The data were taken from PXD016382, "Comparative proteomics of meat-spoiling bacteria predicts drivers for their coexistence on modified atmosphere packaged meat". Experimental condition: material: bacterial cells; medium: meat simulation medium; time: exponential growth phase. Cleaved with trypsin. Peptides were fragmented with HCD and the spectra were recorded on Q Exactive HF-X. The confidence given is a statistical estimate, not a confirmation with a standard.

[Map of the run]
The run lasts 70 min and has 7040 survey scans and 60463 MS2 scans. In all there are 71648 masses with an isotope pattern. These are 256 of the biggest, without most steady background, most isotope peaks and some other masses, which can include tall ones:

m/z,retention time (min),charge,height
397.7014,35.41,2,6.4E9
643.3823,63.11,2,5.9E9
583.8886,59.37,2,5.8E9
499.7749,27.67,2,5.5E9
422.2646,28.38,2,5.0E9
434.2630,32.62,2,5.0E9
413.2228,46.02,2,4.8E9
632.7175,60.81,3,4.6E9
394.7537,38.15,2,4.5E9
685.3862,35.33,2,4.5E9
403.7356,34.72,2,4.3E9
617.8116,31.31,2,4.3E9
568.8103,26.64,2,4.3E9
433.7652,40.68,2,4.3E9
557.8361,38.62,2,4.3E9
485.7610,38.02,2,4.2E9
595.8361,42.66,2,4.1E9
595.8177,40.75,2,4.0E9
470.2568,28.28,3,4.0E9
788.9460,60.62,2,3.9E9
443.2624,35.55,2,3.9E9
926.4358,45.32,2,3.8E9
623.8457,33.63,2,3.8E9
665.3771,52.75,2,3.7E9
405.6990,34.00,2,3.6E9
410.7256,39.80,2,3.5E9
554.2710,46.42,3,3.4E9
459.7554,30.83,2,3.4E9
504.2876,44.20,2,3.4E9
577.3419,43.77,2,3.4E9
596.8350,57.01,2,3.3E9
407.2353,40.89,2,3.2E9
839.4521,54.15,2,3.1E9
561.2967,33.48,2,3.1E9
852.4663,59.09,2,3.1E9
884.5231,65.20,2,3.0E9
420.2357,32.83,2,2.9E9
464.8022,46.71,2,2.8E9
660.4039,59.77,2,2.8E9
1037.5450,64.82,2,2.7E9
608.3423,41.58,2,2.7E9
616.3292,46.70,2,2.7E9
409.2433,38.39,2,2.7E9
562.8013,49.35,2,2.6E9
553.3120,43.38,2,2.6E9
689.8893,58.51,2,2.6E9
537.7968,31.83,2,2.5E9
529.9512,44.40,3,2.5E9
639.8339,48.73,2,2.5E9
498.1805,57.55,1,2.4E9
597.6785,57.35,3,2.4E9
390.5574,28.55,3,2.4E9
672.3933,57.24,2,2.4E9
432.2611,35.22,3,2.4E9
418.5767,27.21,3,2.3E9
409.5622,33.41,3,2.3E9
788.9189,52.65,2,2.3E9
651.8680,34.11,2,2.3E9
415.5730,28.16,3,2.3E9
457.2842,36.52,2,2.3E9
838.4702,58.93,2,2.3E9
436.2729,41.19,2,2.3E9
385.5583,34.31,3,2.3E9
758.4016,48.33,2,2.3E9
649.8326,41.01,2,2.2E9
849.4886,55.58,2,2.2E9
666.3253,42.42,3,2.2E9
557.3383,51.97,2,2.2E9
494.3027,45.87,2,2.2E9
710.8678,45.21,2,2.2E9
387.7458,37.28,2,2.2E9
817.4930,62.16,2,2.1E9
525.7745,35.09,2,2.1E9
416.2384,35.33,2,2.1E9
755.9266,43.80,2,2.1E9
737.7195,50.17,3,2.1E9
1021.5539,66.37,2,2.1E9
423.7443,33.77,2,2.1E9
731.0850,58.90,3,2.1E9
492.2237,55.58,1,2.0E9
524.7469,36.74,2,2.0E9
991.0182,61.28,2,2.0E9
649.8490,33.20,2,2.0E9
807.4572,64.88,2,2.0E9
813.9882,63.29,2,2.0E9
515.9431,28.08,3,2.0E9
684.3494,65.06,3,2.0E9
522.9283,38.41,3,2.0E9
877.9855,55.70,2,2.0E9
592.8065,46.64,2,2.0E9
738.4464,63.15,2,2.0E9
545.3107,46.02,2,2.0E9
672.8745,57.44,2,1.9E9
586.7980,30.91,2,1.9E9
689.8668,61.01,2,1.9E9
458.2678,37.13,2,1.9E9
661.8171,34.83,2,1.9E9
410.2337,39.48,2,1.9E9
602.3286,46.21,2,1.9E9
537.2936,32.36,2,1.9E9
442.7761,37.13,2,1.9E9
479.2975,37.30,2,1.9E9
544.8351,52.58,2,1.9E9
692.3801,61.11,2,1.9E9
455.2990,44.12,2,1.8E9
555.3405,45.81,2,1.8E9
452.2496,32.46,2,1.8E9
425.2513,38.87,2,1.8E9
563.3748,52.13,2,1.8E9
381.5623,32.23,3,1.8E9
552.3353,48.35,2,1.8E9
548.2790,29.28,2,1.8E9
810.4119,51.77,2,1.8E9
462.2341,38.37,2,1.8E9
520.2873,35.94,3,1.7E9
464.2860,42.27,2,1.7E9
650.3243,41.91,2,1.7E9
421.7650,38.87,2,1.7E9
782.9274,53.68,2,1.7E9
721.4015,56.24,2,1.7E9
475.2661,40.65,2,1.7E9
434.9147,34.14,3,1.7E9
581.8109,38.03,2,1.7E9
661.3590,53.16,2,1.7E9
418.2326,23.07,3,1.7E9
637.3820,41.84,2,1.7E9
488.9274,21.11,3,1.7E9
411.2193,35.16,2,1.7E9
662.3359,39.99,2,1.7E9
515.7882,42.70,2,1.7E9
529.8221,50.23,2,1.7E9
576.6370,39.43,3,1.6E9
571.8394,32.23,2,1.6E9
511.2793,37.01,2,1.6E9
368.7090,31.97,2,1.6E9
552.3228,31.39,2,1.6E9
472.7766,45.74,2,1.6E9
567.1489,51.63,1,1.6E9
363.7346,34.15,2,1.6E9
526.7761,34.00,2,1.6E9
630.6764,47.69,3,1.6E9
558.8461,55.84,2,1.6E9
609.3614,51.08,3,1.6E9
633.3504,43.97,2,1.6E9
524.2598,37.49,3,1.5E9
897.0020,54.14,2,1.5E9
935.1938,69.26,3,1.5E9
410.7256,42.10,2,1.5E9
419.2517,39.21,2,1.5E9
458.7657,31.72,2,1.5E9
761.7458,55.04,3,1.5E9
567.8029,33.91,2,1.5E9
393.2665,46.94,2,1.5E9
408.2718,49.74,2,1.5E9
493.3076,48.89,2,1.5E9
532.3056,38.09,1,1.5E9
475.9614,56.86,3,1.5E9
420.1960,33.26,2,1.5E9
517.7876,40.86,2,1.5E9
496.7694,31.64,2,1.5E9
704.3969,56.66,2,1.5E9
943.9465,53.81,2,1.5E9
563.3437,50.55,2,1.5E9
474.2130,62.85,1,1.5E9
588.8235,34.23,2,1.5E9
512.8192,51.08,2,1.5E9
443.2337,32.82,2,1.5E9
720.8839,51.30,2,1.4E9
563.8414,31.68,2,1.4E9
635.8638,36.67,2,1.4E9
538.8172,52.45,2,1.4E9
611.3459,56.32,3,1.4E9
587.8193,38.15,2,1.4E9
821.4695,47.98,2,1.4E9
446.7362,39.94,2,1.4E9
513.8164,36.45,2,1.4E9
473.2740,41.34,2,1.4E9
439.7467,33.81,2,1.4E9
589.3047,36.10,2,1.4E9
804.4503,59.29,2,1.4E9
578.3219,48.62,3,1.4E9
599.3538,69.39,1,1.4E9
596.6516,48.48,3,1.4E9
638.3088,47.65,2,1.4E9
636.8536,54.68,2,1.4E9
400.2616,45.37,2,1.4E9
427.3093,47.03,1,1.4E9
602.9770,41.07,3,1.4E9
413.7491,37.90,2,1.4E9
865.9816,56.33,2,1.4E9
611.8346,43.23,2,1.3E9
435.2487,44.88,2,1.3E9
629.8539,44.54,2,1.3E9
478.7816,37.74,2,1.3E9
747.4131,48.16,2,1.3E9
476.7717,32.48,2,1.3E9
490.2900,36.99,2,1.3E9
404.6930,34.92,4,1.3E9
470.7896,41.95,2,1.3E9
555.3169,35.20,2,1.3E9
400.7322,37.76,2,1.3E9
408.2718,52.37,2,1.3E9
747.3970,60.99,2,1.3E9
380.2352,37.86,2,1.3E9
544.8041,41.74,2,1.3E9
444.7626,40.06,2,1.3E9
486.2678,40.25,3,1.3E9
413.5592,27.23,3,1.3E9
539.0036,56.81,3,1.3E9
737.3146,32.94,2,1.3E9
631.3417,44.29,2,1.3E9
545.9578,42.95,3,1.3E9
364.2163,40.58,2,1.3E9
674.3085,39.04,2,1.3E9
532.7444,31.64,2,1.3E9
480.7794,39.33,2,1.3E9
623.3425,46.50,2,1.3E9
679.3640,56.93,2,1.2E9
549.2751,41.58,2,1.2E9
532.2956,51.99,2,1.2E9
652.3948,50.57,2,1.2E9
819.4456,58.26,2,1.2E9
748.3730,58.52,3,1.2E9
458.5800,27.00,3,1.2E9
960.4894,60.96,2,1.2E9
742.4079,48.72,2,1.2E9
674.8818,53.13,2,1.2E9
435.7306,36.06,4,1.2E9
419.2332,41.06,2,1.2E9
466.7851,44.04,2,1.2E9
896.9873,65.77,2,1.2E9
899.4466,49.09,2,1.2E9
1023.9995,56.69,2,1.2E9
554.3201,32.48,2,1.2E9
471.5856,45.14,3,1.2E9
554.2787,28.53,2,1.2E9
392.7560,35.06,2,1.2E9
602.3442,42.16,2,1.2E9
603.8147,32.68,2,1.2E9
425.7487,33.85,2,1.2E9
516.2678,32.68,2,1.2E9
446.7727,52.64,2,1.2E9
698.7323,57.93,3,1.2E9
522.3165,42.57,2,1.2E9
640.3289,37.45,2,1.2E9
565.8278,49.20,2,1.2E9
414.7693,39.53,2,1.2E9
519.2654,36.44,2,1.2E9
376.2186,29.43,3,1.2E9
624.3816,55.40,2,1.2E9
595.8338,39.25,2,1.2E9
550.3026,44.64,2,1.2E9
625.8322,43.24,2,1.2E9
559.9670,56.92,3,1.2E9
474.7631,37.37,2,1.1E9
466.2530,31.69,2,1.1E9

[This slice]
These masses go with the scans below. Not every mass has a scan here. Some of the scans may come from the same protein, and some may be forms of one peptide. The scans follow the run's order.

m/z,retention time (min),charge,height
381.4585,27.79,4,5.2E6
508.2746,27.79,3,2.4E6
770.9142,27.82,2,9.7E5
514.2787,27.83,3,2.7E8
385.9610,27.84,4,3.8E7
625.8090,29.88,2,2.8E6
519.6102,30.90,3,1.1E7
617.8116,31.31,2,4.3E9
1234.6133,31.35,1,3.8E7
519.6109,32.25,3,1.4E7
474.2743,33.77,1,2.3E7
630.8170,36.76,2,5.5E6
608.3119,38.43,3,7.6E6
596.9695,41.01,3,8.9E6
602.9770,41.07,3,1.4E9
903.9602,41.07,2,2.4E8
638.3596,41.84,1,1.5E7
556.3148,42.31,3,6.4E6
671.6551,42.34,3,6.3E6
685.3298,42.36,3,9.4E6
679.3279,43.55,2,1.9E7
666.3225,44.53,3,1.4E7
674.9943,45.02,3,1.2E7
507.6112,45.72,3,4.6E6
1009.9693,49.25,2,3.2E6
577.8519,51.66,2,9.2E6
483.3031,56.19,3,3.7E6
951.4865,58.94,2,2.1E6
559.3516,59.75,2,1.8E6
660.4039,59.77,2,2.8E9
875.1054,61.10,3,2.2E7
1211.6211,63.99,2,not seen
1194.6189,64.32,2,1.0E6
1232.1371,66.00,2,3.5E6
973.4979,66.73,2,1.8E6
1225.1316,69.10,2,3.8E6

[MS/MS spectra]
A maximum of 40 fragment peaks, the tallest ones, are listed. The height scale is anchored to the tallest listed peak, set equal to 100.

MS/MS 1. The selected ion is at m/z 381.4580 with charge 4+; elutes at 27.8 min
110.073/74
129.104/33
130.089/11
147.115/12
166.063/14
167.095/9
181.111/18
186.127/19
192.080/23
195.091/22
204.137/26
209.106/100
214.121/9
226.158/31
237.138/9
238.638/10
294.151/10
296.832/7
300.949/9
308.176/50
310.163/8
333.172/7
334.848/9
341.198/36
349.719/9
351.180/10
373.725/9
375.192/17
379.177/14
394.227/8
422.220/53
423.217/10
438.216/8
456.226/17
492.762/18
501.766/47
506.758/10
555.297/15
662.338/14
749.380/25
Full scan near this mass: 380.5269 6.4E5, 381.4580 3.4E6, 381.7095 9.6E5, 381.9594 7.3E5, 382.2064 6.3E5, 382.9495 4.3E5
Proposed peptide: AHVNVGT[-18.0106]IGHVDHGK, 0.85
From: Elongation factor Tu (tuf, A0A1D2KGU1)
Assigned peaks:
immonium H	110.073
y1-H2O	129.104
y1-NH3	130.089
y1	147.115
int(GH-CO)	167.095
a2	181.111
y2-H2O	186.127
int(GH)	195.091
y2	204.137
b2	209.106
int(VN)	214.121
int(HV)	237.138
b3	308.176
y10+++	334.848
y3	341.198
int(HVN)	351.180
y7++	375.192
a4	394.227
b4	422.220
y4-H2O	438.216
y4	456.226
y10-H2O++	492.762
y10++	501.766
y5	555.297
y7	749.380

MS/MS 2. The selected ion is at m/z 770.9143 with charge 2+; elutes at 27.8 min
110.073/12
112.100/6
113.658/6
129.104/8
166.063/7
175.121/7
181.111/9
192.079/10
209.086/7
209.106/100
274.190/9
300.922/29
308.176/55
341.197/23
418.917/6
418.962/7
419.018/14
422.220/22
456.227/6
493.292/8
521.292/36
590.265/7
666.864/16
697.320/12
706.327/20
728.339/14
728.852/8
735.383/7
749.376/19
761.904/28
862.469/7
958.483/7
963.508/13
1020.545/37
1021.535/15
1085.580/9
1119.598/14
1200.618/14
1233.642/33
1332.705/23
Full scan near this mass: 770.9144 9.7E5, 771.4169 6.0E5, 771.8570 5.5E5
Relative to scan 1, this peptide measures about 18.01 Da heavier. Shared peaks include scan 1's b2, b3, b4, y3, y4 and y7.
Proposed peptide: AHVNVGTIGHVDHGK, 0.99
From: Elongation factor Tu (tuf, A0A1D2KGU1)
Assigned peaks:
immonium H	110.073
y1-H2O	129.104
a2	181.111
b2	209.106
b3	308.176
y3	341.197
b4	422.220
y4	456.227
a5	493.292
b5	521.292
y13++	666.864
y14++	735.383
y7	749.376
p-H2O++	761.904
y8	862.469
y9	963.508
y10	1020.545
b11	1085.580
y11	1119.598
b12	1200.618
y12	1233.642
y13	1332.705

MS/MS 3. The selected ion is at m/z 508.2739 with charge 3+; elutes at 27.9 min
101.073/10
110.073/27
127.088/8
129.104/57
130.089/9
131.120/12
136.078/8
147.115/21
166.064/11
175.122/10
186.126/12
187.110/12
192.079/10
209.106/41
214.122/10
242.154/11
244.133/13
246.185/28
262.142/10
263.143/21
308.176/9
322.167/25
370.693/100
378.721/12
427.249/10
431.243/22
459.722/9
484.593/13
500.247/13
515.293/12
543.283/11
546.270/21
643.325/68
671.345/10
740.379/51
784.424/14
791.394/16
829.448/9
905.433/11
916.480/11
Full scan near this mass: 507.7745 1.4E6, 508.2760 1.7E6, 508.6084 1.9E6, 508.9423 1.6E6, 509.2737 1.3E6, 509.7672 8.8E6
Proposed peptide: no reliable match

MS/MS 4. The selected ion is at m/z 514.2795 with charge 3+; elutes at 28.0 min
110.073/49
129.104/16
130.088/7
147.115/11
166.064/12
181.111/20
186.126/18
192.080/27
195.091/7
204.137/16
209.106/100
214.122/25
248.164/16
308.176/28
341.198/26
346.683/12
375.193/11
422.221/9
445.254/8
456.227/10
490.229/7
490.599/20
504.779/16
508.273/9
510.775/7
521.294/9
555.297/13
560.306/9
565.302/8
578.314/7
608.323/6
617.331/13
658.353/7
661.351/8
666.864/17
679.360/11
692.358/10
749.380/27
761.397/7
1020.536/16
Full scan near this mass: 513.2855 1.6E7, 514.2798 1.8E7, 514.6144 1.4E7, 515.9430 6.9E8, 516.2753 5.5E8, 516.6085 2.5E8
Same neutral mass as scan 2, in a different charge state and at about the same time. Shared peaks include that scan's b3, b4, b5, y3, y4, y7, y10 and y13++.
Proposed peptide: AHVNVGTIGHVDHGK, 0.99
From: Elongation factor Tu (tuf, A0A1D2KGU1)
Assigned peaks:
immonium H	110.073
y1-H2O	129.104
y1-NH3	130.088
y1	147.115
a2	181.111
y2-H2O	186.126
int(GH)	195.091
y2	204.137
b2	209.106
int(VN)	214.122
b3	308.176
y3	341.198
y6++	346.683
y7++	375.193
b4	422.221
y4	456.227
y14+++	490.599
p-H2O+++	508.273
y10++	510.775
b5	521.294
y5	555.297
y11++	560.306
b6	578.314
y12-H2O++	608.323
y12++	617.331
y13-NH3++	658.353
b7-H2O	661.351
y13++	666.864
b7	679.360
y6	692.358
y7	749.380
y10	1020.536

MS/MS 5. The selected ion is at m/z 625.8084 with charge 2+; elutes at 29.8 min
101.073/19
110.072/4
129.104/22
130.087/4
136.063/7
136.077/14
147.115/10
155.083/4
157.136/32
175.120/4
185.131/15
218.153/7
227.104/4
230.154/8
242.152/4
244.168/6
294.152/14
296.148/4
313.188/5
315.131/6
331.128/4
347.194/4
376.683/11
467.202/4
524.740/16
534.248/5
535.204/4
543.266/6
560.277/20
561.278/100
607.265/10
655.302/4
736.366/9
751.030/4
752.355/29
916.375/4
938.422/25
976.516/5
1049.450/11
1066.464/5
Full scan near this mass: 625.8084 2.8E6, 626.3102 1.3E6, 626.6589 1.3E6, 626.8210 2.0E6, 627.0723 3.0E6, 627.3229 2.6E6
Proposed peptide: ALQGEP[+15.9949]EYEAK, 0.50
From: Elongation factor Tu (tuf, A0A1D2KGU1), if the peptide is right
Assigned peaks:
immonium Q	101.073
y1-H2O	129.104
y1-NH3	130.087
immonium Y	136.077
y1	147.115
a2	157.136
b2	185.131
y2	218.153
b3	313.188
y3	347.194
y6++	376.683
y9-H2O++	524.740
y6	752.355
y8	938.422
y9-NH3	1049.450

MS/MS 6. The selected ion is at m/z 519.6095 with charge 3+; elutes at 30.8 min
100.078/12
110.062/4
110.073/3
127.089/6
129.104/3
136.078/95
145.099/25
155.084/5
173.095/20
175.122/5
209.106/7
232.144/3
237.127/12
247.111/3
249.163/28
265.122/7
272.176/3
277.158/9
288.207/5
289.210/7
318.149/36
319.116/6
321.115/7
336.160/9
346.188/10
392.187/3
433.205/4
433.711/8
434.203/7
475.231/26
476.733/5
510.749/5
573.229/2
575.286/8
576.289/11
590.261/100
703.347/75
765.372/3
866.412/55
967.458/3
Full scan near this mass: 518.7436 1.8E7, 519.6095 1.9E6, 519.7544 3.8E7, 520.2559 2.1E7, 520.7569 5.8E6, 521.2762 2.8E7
Proposed peptide: unassigned

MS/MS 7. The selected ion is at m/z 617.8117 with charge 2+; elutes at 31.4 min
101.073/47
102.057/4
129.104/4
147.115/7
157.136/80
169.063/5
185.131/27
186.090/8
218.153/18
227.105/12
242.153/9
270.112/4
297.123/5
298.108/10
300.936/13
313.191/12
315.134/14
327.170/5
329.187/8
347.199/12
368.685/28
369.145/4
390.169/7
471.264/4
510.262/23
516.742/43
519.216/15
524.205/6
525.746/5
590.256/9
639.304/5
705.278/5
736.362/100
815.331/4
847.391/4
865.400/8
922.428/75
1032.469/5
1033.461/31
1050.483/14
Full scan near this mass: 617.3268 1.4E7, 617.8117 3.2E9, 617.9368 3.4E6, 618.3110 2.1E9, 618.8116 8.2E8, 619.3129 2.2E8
Proposed peptide: ALQGEPEYEAK, 0.99
From: Elongation factor Tu (tuf, A0A1D2KGU1)
Assigned peaks:
immonium Q	101.073
immonium E	102.057
y1-H2O	129.104
y1	147.115
a2	157.136
b2	185.131
int(QG)	186.090
y2	218.153
int(EP)	227.105
int(LQ)	242.153
int(QGE-H2O)	297.123
b3	313.191
int(QGE)	315.134
y3-H2O	329.187
y3	347.199
y6++	368.685
int(PEY)	390.169
y4	510.262
y9-H2O++	516.742
int(EPEY)	519.216
y9++	525.746
int(PEYEA)	590.256
y5	639.304
y6	736.362
y7-H2O	847.391
y7	865.400
y8	922.428
y9-H2O	1032.469
y9-NH3	1033.461
y9	1050.483

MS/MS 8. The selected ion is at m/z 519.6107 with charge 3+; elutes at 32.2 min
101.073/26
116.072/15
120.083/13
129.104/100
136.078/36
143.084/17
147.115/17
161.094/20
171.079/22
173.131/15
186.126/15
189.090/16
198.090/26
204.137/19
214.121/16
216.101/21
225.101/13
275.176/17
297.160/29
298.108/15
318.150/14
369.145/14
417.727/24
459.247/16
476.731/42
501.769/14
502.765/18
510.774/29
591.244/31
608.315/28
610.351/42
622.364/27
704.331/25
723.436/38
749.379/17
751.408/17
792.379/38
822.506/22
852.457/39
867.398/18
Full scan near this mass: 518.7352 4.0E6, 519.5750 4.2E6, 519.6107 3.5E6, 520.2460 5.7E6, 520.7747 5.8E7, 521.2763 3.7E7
Proposed peptide: AH[+15.9949]VNVGTIGHVDHGK, 0.40
From: Elongation factor Tu (tuf, A0A1D2KGU1), if the peptide is right
Assigned peaks:
y1-H2O	129.104
y1	147.115
y2-H2O	186.126
y2	204.137
b2	225.101
b10++	501.769
y10++	510.774
y7	749.379

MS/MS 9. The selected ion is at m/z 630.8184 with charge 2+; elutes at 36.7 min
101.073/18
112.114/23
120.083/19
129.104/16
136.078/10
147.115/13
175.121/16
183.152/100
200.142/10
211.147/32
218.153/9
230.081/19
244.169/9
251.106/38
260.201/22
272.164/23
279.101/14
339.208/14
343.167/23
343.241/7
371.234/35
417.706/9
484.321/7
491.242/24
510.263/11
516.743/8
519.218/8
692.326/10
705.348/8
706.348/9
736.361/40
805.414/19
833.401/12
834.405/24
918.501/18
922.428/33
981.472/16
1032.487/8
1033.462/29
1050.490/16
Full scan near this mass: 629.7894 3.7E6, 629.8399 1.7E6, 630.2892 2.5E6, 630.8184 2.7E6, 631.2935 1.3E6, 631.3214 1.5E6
Compared with scan 7, this peptide measures about 26.01 Da heavier. Shared peaks include that scan's y1, y2, y4, y6, y8 and y9. Shifted by that mass: that scan's b2 to 211.147, b3 to 339.208.
Proposed peptide: [+26.0157]-ALQGEPEYEAK, 0.80
From: Elongation factor Tu (tuf, A0A1D2KGU1), if the peptide is right
Assigned peaks:
immonium Q	101.073
y1-H2O	129.104
immonium Y	136.078
y1	147.115
a2	183.152
y2-H2O	200.142
b2	211.147
y2	218.153
b3	339.208
y4	510.263
y9-H2O++	516.743
int(EPEY)	519.218
y6	736.361
y8	922.428
y9-H2O	1032.487
y9-NH3	1033.462
y9	1050.490

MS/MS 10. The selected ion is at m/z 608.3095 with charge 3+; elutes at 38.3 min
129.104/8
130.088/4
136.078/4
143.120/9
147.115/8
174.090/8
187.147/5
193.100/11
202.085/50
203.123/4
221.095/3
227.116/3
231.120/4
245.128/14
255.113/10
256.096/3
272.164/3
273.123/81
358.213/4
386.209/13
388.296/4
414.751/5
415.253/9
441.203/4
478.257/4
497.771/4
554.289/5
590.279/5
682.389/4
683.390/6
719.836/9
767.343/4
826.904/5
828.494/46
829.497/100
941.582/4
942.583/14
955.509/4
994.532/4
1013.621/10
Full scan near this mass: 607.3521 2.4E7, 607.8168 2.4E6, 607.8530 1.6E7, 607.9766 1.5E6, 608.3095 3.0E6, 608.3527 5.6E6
Proposed peptide: unassigned

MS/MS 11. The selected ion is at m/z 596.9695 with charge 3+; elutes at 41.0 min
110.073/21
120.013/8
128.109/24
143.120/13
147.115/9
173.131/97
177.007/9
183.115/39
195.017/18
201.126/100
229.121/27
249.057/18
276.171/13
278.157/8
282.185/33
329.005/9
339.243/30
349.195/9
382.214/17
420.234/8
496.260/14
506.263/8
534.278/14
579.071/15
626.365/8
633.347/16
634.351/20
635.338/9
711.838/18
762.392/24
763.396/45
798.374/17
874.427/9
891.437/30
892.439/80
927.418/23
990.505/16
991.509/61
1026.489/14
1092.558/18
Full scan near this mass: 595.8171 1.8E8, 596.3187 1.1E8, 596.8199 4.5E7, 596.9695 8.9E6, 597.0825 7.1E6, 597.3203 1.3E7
Proposed peptide: GIT[-18.0106]ISTAHVEYETETR, 0.35
From: Elongation factor Tu (tuf, A0A1D2KGU1), if the peptide is right
Assigned peaks:
immonium H	110.073
a2	143.120
y2	276.171
b8++	382.214
y4	506.263
b7	626.365
y12++	711.838
y6	798.374
y7	927.418
y8	1026.489

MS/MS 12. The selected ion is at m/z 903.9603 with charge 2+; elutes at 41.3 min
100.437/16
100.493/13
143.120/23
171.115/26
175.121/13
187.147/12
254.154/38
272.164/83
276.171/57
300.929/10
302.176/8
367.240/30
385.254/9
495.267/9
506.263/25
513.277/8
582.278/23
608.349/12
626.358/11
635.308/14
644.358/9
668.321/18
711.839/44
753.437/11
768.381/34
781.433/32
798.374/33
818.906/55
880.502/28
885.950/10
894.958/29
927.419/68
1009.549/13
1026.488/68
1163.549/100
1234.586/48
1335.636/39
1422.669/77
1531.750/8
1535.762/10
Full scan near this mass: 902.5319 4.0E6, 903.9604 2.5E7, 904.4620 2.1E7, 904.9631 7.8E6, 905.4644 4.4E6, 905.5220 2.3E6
Proposed peptide: GITISTAHVEYETETR, 0.99
From: Elongation factor Tu (tuf, A0A1D2KGU1)
Assigned peaks:
a2	143.120
b2	171.115
y1	175.121
b3-H2O	254.154
b3	272.164
y2	276.171
int(TIS)	302.176
b4-H2O	367.240
b4	385.254
y4	506.263
y9++	582.278
b7-H2O	626.358
y5	635.308
y11++	668.321
y12++	711.839
a8	753.437
y13++	768.381
b8	781.433
y6	798.374
y14++	818.906
b9	880.502
p-H2O++	894.958
y7	927.419
b10	1009.549
y8	1026.488
y9	1163.549
y10	1234.586
y11	1335.636
y12	1422.669
b14	1531.750
y13	1535.762

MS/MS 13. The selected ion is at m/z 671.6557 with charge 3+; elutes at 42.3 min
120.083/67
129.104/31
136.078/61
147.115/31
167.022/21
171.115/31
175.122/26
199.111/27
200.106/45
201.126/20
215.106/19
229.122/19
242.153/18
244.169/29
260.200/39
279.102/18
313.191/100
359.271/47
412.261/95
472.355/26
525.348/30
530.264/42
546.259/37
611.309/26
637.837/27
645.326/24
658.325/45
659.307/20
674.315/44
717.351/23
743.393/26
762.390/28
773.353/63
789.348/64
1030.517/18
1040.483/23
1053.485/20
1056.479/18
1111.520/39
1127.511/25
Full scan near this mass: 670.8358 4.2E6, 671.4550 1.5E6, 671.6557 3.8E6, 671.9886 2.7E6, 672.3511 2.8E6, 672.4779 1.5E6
Proposed peptide: KGFAEASAYDAIDGAP[+15.9949]EER, 0.30
From: Elongation factor Tu (tuf, A0A1D2KGU1), if the peptide is right
Assigned peaks:
immonium F	120.083
immonium Y	136.078
y1	175.122
y4	546.259
y6	674.315
b8	762.390
y7	789.348
b10	1040.483
b11	1111.520

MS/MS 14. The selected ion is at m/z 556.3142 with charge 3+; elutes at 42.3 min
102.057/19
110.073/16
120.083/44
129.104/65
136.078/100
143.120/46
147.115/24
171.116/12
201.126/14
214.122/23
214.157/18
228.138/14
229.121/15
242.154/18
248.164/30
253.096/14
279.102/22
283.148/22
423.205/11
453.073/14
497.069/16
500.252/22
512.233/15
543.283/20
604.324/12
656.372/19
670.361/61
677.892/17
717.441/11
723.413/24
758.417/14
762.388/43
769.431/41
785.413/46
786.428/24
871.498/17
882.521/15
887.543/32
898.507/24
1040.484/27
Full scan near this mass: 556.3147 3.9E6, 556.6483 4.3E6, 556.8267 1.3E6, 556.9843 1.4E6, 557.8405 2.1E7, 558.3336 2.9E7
Proposed peptide: KVADEIEIVGIHDTK, 0.99
From: Elongation factor Tu (tuf, A0A1D2KGU1)
Assigned peaks:
immonium E	102.057
immonium H	110.073
y1-H2O	129.104
y1	147.115
y2	248.164
int(GIHD)	423.205
y4	500.252
b5	543.283
b6	656.372
y6	670.361
y7	769.431
b7	785.413
y8	882.521
b8	898.507

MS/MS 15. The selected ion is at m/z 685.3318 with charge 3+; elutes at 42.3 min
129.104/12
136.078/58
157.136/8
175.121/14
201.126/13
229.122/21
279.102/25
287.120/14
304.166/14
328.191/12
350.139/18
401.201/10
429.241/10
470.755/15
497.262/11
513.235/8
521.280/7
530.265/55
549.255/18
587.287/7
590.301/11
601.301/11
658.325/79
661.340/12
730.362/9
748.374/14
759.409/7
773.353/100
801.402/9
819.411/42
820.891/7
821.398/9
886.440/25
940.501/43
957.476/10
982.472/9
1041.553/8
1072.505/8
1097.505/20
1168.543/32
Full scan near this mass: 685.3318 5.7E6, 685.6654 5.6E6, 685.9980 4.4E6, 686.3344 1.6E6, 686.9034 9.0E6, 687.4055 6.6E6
Proposed peptide: KGFAE[+57.0215]ASAYDAIDGAPEER, 0.20; alternatively [+57.0215]-KGFAEASAYDAIDGAPEER, 0.20; alternatively K[+57.0215]GFAEASAYDAIDGAPEER, 0.10
From: Elongation factor Tu (tuf, A0A1D2KGU1), if the peptide is right
Assigned peaks for the leading candidate:
immonium Y	136.078
y1	175.121
int(ID-CO)	201.126
int(ID)	229.122
int(YD)	279.102
y2	304.166
int(AYD)	350.139
b8-H2O++	401.201
y4-NH3	513.235
y4	530.265
b10++	549.255
b5	590.301
y5	601.301
y6	658.325
b6	661.340
b7-H2O	730.362
b7	748.374
y7	773.353
b8-H2O	801.402
b8	819.411
y8	886.440
y9	957.476
b9	982.472
y10	1072.505
b10	1097.505
b11	1168.543

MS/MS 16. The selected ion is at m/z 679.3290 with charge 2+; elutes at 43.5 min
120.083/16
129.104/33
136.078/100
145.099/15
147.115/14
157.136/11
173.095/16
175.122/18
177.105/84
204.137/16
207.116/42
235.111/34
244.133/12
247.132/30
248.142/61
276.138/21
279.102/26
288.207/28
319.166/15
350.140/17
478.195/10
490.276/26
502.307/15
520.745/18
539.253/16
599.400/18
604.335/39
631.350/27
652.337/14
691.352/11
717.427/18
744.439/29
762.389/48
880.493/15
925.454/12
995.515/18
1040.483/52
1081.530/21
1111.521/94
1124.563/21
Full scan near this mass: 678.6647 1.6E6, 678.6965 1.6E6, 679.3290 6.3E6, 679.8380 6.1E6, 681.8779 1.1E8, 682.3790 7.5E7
Proposed peptide: KGFAEASAYDAID, 0.85
From: Elongation factor Tu (tuf, A0A1D2KGU1)
Assigned peaks:
immonium F	120.083
immonium Y	136.078
y2	247.132
int(GFA)	276.138
int(AYD)	350.140
b10++	520.745
b7	691.352
b8	762.389
b9	925.454
b10	1040.483
b11	1111.521

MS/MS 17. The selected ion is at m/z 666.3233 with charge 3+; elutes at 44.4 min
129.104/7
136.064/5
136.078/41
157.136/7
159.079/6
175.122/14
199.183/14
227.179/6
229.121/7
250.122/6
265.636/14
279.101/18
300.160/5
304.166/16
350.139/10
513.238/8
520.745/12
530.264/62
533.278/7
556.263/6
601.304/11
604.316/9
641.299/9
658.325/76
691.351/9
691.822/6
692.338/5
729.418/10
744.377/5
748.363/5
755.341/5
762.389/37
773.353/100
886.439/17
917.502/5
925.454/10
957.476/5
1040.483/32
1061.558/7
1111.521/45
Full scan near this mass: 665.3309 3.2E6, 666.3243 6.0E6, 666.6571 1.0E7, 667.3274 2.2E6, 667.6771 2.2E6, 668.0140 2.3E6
Against scan 16, the neutral mass is about 639.30 Da heavier. Shared peaks include scan 16's b7, b8, b9, b10, b10++ and b11. Moved by the same mass: that scan's y2 to 886.439 (y8 here).
Proposed peptide: KGFAEASAYDAIDGAPEER, 0.99
From: Elongation factor Tu (tuf, A0A1D2KGU1)
Assigned peaks:
immonium Y	136.078
int(AS)	159.079
y1	175.122
int(ID)	229.121
y4++	265.636
int(YD)	279.101
int(DAI)	300.160
y2	304.166
int(AYD)	350.139
y4-NH3	513.238
b10++	520.745
y4	530.264
b5	533.278
b11++	556.263
y5	601.304
b6	604.316
y6-NH3	641.299
y6	658.325
b7	691.351
b8-H2O	744.377
y7-H2O	755.341
b8	762.389
y7	773.353
y8	886.439
b9	925.454
y9	957.476
b10	1040.483
b11	1111.521

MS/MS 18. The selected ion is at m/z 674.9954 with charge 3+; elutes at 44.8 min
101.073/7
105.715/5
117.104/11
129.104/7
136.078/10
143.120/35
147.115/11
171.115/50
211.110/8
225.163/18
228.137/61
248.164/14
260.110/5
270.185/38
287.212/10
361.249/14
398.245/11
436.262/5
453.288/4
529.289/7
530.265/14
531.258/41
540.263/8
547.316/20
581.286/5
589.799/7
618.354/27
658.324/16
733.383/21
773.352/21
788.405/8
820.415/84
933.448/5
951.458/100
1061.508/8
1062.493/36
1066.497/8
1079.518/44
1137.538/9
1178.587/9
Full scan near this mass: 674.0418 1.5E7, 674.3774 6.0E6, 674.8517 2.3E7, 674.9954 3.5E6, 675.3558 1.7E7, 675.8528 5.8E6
Proposed peptide: no confident match

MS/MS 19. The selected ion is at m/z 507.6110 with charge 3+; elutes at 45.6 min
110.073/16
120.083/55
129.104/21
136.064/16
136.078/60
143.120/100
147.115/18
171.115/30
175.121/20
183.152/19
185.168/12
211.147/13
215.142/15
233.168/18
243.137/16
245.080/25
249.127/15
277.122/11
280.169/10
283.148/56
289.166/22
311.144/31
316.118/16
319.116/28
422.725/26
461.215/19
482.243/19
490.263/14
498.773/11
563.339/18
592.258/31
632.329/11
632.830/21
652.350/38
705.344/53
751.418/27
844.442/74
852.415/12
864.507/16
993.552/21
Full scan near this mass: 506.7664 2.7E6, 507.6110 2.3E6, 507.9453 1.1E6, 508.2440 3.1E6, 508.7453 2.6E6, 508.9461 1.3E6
Proposed peptide: VADEIEIVGIHD[-18.0106]TK, 0.45; alternatively VADEIEIVGIHDT[-18.0106]K, 0.45
From: Elongation factor Tu (tuf, A0A1D2KGU1)
Assigned peaks for the leading candidate:
immonium H	110.073
y1-H2O	129.104
a2	143.120
y1	147.115
b2	171.115
y5-H2O++	289.166
int(ADE)	316.118
y4	482.243
y6	652.350
y7	751.418
y8	864.507
y9	993.552

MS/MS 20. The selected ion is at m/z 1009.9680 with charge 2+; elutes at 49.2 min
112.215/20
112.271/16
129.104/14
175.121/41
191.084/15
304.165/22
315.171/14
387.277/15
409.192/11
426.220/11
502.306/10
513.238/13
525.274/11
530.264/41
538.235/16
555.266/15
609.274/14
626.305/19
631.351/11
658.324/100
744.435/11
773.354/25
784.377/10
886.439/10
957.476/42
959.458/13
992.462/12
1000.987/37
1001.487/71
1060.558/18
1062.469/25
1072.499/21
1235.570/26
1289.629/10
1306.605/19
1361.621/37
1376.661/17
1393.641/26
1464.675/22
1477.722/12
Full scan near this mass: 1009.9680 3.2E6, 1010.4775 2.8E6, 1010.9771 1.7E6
Compared with scan 17, this peptide measures about 21.97 Da heavier. Shared peaks include that scan's y1, y2, y4, y6, y7, y8 and y9. Shifted by that mass: that scan's b5 to 555.266, b6 to 626.305, b8 to 784.377, b10 to 1062.469.
Proposed peptide: KGFAEASAYDAIDGAPEER and a sodium ion in place of a proton (+21.982 Da), position not fixed by the fragments, 0.90
From: Elongation factor Tu (tuf, A0A1D2KGU1)
Assigned peaks:
y1	175.121
y2	304.165
y4-NH3	513.238
y4	530.264
b5-NH3	538.235
b5	555.266
b6-NH3	609.274
b6	626.305
y6	658.324
y7	773.354
b8	784.377
y8	886.439
y9	957.476
b10	1062.469
y10	1072.499
y11	1235.570
y12	1306.605
b13	1361.621
y13	1393.641
y14	1464.675

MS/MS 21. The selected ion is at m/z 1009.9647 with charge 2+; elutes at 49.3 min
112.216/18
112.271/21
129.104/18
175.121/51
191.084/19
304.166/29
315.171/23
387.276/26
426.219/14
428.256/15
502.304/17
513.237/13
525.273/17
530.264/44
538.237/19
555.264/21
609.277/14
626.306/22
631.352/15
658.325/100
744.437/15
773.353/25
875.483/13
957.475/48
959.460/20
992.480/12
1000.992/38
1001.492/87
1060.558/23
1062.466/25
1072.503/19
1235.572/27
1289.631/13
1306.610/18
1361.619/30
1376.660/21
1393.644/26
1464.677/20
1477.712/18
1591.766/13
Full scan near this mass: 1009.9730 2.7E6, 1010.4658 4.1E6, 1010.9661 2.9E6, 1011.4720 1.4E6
The same precursor as scan 20 and at about the same time. The peaks in common include scan 20's y6, y7, y9, y10, y11, y12, y13 and y14.
Proposed peptide: KGFAEASAYDAIDGAPEER and a sodium ion in place of a proton (+21.982 Da), position not fixed by the fragments, 0.90
From: Elongation factor Tu (tuf, A0A1D2KGU1)
Assigned peaks:
y1	175.121
y2	304.166
y4-NH3	513.237
y4	530.264
b5-NH3	538.237
b5	555.264
b6-NH3	609.277
b6	626.306
y6	658.325
y7	773.353
y9	957.475
b10	1062.466
y10	1072.503
y11	1235.572
y12	1306.610
b13	1361.619
y13	1393.644
y14	1464.677

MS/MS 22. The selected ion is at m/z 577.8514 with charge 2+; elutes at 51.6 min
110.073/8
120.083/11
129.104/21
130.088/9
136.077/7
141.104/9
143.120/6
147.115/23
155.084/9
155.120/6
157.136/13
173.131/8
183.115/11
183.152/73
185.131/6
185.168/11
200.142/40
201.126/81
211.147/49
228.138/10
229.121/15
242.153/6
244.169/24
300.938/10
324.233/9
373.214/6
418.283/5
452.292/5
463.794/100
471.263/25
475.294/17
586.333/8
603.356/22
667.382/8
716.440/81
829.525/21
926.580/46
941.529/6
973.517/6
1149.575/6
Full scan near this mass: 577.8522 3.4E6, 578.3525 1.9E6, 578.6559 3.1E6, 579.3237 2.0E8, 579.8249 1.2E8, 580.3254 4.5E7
Proposed peptide: DIPIIQGSALK, 0.99
From: Elongation factor Tu (tuf, A0A1D2KGU1)
Assigned peaks:
y1-H2O	129.104
y1-NH3	130.088
y1	147.115
int(AL-CO)	157.136
int(IP-CO)	183.152
int(AL)	185.131
a2	201.126
int(IP)	211.147
b2	229.121
int(IQ)	242.153
int(IPI)	324.233
int(PIIQ)	452.292
y9++	463.794
y5	475.294
y6-NH3	586.333
y6	603.356
y7	716.440
y8	829.525
y9	926.580

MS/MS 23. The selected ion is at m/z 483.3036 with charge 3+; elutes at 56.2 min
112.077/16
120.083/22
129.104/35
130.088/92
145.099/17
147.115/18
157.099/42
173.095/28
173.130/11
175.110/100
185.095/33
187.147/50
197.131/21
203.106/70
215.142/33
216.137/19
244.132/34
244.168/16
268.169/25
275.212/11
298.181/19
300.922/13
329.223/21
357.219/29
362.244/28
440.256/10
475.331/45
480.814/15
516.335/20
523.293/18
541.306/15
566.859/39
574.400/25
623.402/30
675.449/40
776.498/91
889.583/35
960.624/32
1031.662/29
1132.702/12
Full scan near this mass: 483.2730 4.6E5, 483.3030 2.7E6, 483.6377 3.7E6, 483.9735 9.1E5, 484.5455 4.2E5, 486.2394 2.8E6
Proposed peptide: TTLTAAITTVLSKK, 0.99
From: Elongation factor Tu (tuf, A0A1D2KGU1)
Assigned peaks:
y1-H2O	129.104
y1-NH3	130.088
int(TA-CO)	145.099
y1	147.115
int(TA)	173.095
a2	175.110
b2-H2O	185.095
int(TL-CO)	187.147
int(TL-H2O)	197.131
b2	203.106
int(TL)	215.142
int(SK)	216.137
int(TAA)	244.132
y2	275.212
b3-H2O	298.181
y6-H2O++	329.223
int(LTAA)	357.219
y3	362.244
y4	475.331
y9++	480.814
y10++	516.335
b6-H2O	541.306
y11++	566.859
y5	574.400
y12++	623.402
y6	675.449
y7	776.498
y8	889.583
y9	960.624
y10	1031.662
y11	1132.702

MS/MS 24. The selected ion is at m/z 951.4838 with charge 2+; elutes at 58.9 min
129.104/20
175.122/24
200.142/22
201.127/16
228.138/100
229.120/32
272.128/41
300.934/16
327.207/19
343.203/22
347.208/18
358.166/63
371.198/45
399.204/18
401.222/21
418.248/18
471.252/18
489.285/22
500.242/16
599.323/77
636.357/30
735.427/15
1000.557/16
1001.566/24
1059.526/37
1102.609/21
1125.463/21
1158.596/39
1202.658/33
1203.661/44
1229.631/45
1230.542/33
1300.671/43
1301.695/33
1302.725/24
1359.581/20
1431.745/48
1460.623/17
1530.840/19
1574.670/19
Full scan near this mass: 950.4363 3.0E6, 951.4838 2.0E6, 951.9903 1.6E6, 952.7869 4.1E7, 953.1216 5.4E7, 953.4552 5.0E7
Proposed peptide: IDELMAAVD[-18.0106]SYIPTPER, 0.50; alternatively IDELMAAVDS[-18.0106]YIPTPER, 0.40
From: Elongation factor Tu (tuf, A0A1D2KGU1)
Assigned peaks for the leading candidate:
y1	175.122
a2	201.127
b2	229.120
b3	358.166
y3	401.222
b4	471.252
y5	599.323
y9	1059.526
y10	1158.596
y11	1229.631
y12	1300.671

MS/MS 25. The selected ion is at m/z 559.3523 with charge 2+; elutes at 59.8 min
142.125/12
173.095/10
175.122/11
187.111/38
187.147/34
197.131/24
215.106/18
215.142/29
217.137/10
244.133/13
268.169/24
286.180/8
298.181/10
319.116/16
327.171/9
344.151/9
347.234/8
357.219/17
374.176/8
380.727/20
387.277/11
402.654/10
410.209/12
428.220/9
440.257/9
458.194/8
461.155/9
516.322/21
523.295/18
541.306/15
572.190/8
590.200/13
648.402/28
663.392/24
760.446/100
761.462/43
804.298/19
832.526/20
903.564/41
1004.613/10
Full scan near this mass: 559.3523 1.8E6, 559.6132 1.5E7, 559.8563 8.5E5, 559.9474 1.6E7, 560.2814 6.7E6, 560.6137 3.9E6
Proposed peptide: LTAAITTVLSK, 0.99
From: Elongation factor Tu (tuf, A0A1D2KGU1)
Assigned peaks:
a2	187.147
b2-H2O	197.131
b2	215.142
int(TAA)	244.133
b3-H2O	268.169
b3	286.180
y3	347.234
b4	357.219
y6	648.402
y8	832.526
y9	903.564
y10	1004.613

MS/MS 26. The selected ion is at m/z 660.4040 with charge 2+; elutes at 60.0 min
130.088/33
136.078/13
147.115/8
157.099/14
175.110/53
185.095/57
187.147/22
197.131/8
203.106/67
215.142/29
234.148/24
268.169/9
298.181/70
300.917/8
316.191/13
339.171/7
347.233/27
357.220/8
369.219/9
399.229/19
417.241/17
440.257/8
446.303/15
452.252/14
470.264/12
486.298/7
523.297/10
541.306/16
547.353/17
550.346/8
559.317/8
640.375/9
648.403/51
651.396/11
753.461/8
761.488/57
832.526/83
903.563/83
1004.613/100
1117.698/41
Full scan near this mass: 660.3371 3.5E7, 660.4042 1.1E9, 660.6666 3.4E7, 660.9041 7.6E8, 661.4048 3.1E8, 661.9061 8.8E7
Against scan 23, this peptide measures about 128.10 Da lighter. Recurring here: scan 23's b2 and y1. Moved by the same mass: that scan's y3 to 234.148 (y2 here), y4 to 347.233 (y3 here), y5 to 446.303 (y4 here), y6 to 547.353 (y5 here), y7 to 648.403 (y6 here).
Proposed peptide: TTLTAAITTVLSK, 0.99
From: Elongation factor Tu (tuf, A0A1D2KGU1)
Assigned peaks:
y1-NH3	130.088
y1	147.115
a2	175.110
b2-H2O	185.095
int(TL-CO)	187.147
int(TL-H2O)	197.131
b2	203.106
int(TL)	215.142
y2	234.148
b3-H2O	298.181
b3	316.191
y3	347.233
int(LTAA)	357.220
b4-H2O	399.229
b4	417.241
y4	446.303
b5-H2O	470.264
b6-H2O	541.306
y5	547.353
y11-H2O++	550.346
b6	559.317
y6	648.403
p-H2O++	651.396
y7	761.488
y8	832.526
y9	903.563
y10	1004.613
y11	1117.698

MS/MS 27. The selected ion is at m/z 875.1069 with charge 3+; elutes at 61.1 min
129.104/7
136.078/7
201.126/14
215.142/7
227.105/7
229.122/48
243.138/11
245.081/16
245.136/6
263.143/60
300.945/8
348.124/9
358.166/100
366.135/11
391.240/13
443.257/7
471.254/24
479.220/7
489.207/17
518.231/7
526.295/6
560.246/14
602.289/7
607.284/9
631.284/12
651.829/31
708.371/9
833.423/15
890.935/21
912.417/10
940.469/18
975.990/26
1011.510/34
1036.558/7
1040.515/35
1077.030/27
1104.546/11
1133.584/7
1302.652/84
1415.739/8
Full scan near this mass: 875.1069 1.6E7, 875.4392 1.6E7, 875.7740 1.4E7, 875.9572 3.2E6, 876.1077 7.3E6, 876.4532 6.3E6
Proposed peptide: IDELMAAVDSYIPTPERDTDKPF, 0.99
From: Elongation factor Tu (tuf, A0A1D2KGU1)
Assigned peaks:
immonium Y	136.078
a2	201.126
int(EL-CO)	215.142
int(PE)	227.105
b2	229.122
int(EL)	243.138
int(DE)	245.081
int(LM)	245.136
y2	263.143
int(DSY-H2O)	348.124
b3	358.166
int(DSY)	366.135
y3	391.240
a4	443.257
b4	471.254
int(DSYI)	479.220
int(DELM)	489.207
b5	602.289
y11++	651.829
y12++	708.371
y14++	833.423
y15++	890.935
y16++	940.469
y17++	975.990
y18++	1011.510
y19++	1077.030
y9	1104.546
y20++	1133.584
y11	1302.652
y12	1415.739

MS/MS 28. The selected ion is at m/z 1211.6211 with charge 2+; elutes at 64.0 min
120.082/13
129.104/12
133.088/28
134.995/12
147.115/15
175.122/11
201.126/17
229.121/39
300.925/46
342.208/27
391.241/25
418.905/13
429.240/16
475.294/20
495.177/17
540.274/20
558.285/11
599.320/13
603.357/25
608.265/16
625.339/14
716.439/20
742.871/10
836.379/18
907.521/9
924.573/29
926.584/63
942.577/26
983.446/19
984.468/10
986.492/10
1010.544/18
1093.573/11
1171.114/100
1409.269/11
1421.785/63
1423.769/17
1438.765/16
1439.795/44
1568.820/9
Compared with scan 22, this peptide measures about 1267.54 Da heavier. Shared peaks include scan 22's b2, y1, y5, y6, y7 and y9.
Proposed peptide: DLLSEYDFP[+15.9949]GDDIPIIQGSALK, 0.70
From: Elongation factor Tu (tuf, A0A1D2KGU1), if the peptide is right
Assigned peaks:
immonium F	120.082
y1-H2O	129.104
y1	147.115
a2	201.126
b2	229.121
b3	342.208
b4	429.240
y5	475.294
int(SEYD)	495.177
b5-H2O	540.274
b5	558.285
y6	603.357
y7	716.439
b7	836.379
y9	926.584
b8	983.446
y14-H2O	1421.785
y14	1439.795

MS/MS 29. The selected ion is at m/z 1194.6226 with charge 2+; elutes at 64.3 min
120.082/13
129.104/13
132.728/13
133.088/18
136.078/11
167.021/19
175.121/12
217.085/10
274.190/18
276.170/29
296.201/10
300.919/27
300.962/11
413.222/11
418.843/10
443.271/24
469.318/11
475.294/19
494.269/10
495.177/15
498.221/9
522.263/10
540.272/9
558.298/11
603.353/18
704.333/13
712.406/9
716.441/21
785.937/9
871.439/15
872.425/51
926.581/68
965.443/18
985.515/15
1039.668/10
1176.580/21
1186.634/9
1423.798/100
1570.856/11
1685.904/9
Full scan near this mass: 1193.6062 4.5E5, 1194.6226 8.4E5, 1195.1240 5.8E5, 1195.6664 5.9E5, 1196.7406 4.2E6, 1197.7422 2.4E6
Proposed peptide: D[-18.0106]LLSEYDFPGDDIPIIQGSALK, 0.15; alternatively DLLS[-18.0106]EYDFPGDDIPIIQGSALK, 0.15; alternatively DLLSE[-18.0106]YDFPGDDIPIIQGSALK, 0.10
From: Elongation factor Tu (tuf, A0A1D2KGU1), if the peptide is right
Assigned peaks for the leading candidate:
immonium F	120.082
y1-H2O	129.104
immonium Y	136.078
int(SE)	217.085
a3	296.201
y5	475.294
int(SEYD)	495.177
b5-H2O	522.263
b5	540.272
y6	603.353
y14++	712.406
y7	716.441
y15++	785.937
y9	926.581
b8	965.443
y10	1039.668
y14	1423.798
y15	1570.856
y16	1685.904

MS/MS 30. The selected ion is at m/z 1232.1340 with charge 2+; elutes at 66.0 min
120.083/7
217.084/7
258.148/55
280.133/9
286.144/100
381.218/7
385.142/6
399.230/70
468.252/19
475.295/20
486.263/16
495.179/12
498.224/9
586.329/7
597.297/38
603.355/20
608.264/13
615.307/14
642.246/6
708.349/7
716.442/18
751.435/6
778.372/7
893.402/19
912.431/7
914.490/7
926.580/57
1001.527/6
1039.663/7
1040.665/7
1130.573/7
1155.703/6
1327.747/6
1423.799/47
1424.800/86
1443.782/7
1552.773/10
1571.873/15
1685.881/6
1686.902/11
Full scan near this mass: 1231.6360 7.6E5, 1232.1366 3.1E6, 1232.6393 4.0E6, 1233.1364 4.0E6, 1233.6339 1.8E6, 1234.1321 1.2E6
Relative to scan 22, this peptide measures about 1308.57 Da heavier. The peaks in common include scan 22's y5, y6, y7 and y9.
Proposed peptide: [+57.0215]-DLLSEYDFPGDDIPIIQGSALK, 0.75
From: Elongation factor Tu (tuf, A0A1D2KGU1), if the peptide is right
Assigned peaks:
immonium F	120.083
int(SE)	217.084
a2	258.148
b2	286.144
b3-H2O	381.218
int(PGDD)	385.142
b3	399.230
b4-H2O	468.252
y5	475.295
b4	486.263
int(SEYD)	495.179
int(PGDDI)	498.224
y6-NH3	586.329
b5-H2O	597.297
y6	603.355
b5	615.307
y7	716.442
b6	778.372
b7	893.402
y9	926.580
y10	1039.663
y10 isotope	1040.665
y14	1423.799

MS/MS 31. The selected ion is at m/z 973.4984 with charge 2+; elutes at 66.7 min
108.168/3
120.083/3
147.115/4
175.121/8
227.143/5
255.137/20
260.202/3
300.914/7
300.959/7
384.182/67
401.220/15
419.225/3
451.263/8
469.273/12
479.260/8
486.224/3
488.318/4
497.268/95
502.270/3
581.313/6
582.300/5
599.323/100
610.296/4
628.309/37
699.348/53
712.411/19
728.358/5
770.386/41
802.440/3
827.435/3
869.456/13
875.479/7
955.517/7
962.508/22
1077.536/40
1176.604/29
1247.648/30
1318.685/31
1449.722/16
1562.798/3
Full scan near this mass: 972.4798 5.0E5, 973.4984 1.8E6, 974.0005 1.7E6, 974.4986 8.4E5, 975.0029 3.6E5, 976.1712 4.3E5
Proposed peptide: [+26.0157]-IDELMAAVDSYIPTPER, 0.90
From: Elongation factor Tu (tuf, A0A1D2KGU1)
Assigned peaks:
y1	175.121
a2	227.143
b2	255.137
b3	384.182
y3	401.220
a4	469.273
b4-H2O	479.260
b4	497.268
y4	502.270
y5-H2O	581.313
y5-NH3	582.300
y5	599.323
b5-H2O	610.296
b5	628.309
b6	699.348
y6	712.411
b7	770.386
b8	869.456
y7	875.479
y8	962.508
y9	1077.536
y10	1176.604
y11	1247.648
y12	1318.685
y13	1449.722
y14	1562.798

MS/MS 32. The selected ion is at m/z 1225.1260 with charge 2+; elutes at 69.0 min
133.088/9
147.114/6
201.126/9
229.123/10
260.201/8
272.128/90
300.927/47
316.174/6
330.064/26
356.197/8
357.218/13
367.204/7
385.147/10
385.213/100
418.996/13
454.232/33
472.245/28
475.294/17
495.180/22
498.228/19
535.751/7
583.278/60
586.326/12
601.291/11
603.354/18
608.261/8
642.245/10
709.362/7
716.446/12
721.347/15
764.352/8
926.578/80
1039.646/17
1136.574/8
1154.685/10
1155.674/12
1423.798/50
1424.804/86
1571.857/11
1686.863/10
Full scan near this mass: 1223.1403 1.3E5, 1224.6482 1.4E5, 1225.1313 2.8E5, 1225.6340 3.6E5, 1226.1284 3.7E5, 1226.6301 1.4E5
Compared with scan 22, this peptide measures about 1294.55 Da heavier. Recurring here: that scan's y1, y5, y6, y7 and y9.
Proposed peptide: [+43.0058]-DLLSEYDFPGDDIPIIQGSALK, 0.90
From: Elongation factor Tu (tuf, A0A1D2KGU1)
Assigned peaks:
y1	147.114
int(LS)	201.126
int(DI)	229.123
y2	260.201
b2	272.128
a3	357.218
b3-H2O	367.204
b3	385.213
b4-H2O	454.232
b4	472.245
y5	475.294
int(SEYD)	495.180
int(PGDDI)	498.228
b5-H2O	583.278
y6-NH3	586.326
b5	601.291
y6	603.354
y7	716.446
b6	764.352
y9	926.578
y11	1154.685
y14	1423.798
y14 isotope	1424.804

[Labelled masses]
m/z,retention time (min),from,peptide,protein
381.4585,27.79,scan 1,AHVNVGT[-18.0106]IGHVDHGK,tuf
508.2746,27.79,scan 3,unknown,-
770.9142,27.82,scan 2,AHVNVGTIGHVDHGK,tuf
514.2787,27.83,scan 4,AHVNVGTIGHVDHGK,tuf
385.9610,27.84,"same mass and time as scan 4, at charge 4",AHVNVGTIGHVDHGK,tuf
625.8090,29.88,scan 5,ALQGEP[+15.9949]EYEAK (uncertain),"tuf, if the peptide is right"
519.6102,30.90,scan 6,unknown,-
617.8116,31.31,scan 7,ALQGEPEYEAK,tuf
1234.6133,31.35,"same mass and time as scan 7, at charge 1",ALQGEPEYEAK,tuf
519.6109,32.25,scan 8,AH[+15.9949]VNVGTIGHVDHGK (only a guess),"tuf, if the peptide is right"
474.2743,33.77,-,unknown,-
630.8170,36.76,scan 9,[+26.0157]-ALQGEPEYEAK (uncertain),"tuf, if the peptide is right"
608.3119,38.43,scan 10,unknown,-
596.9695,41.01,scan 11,GIT[-18.0106]ISTAHVEYETETR (only a guess),"tuf, if the peptide is right"
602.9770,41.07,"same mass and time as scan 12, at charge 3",GITISTAHVEYETETR,tuf
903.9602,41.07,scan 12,GITISTAHVEYETETR,tuf
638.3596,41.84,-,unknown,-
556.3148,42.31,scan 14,KVADEIEIVGIHDTK,tuf
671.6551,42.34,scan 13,KGFAEASAYDAIDGAP[+15.9949]EER (only a guess),"tuf, if the peptide is right"
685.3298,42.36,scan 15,KGFAE[+57.0215]ASAYDAIDGAPEER (only a guess),"tuf, if the peptide is right"
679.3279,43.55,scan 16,KGFAEASAYDAID,tuf
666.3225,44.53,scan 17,KGFAEASAYDAIDGAPEER,tuf
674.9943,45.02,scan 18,unknown,-
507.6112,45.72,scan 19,VADEIEIVGIHD[-18.0106]TK (site uncertain),tuf
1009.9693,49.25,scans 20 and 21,KGFAEASAYDAIDGAPEER with a sodium ion in place of a proton (+21.982 Da) (unlocalised),tuf
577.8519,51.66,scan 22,DIPIIQGSALK,tuf
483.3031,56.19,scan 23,TTLTAAITTVLSKK,tuf
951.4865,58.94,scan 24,IDELMAAVD[-18.0106]SYIPTPER (site uncertain),tuf
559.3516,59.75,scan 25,LTAAITTVLSK,tuf
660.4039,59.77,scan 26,TTLTAAITTVLSK,tuf
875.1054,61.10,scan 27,IDELMAAVDSYIPTPERDTDKPF,tuf
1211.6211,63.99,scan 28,DLLSEYDFP[+15.9949]GDDIPIIQGSALK (uncertain),"tuf, if the peptide is right"
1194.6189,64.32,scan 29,D[-18.0106]LLSEYDFPGDDIPIIQGSALK (only a guess),"tuf, if the peptide is right"
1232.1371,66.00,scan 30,[+57.0215]-DLLSEYDFPGDDIPIIQGSALK (uncertain),"tuf, if the peptide is right"
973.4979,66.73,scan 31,[+26.0157]-IDELMAAVDSYIPTPER,tuf
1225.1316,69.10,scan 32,[+43.0058]-DLLSEYDFPGDDIPIIQGSALK,tuf

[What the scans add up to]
- Scans 1, 2, 4, 7, 12, 14, 16, 17, 19, 20, 21, 22, 23, 24, 25, 26, 27, 31 and 32: 14 peptides of Elongation factor Tu (tuf, A0A1D2KGU1). These scans cover residues 11-57, 60-75, 156-211 and 238-252 of its 394 residues. Scans 5, 8, 9, 11, 13, 15, 28, 29 and 30 may belong here too.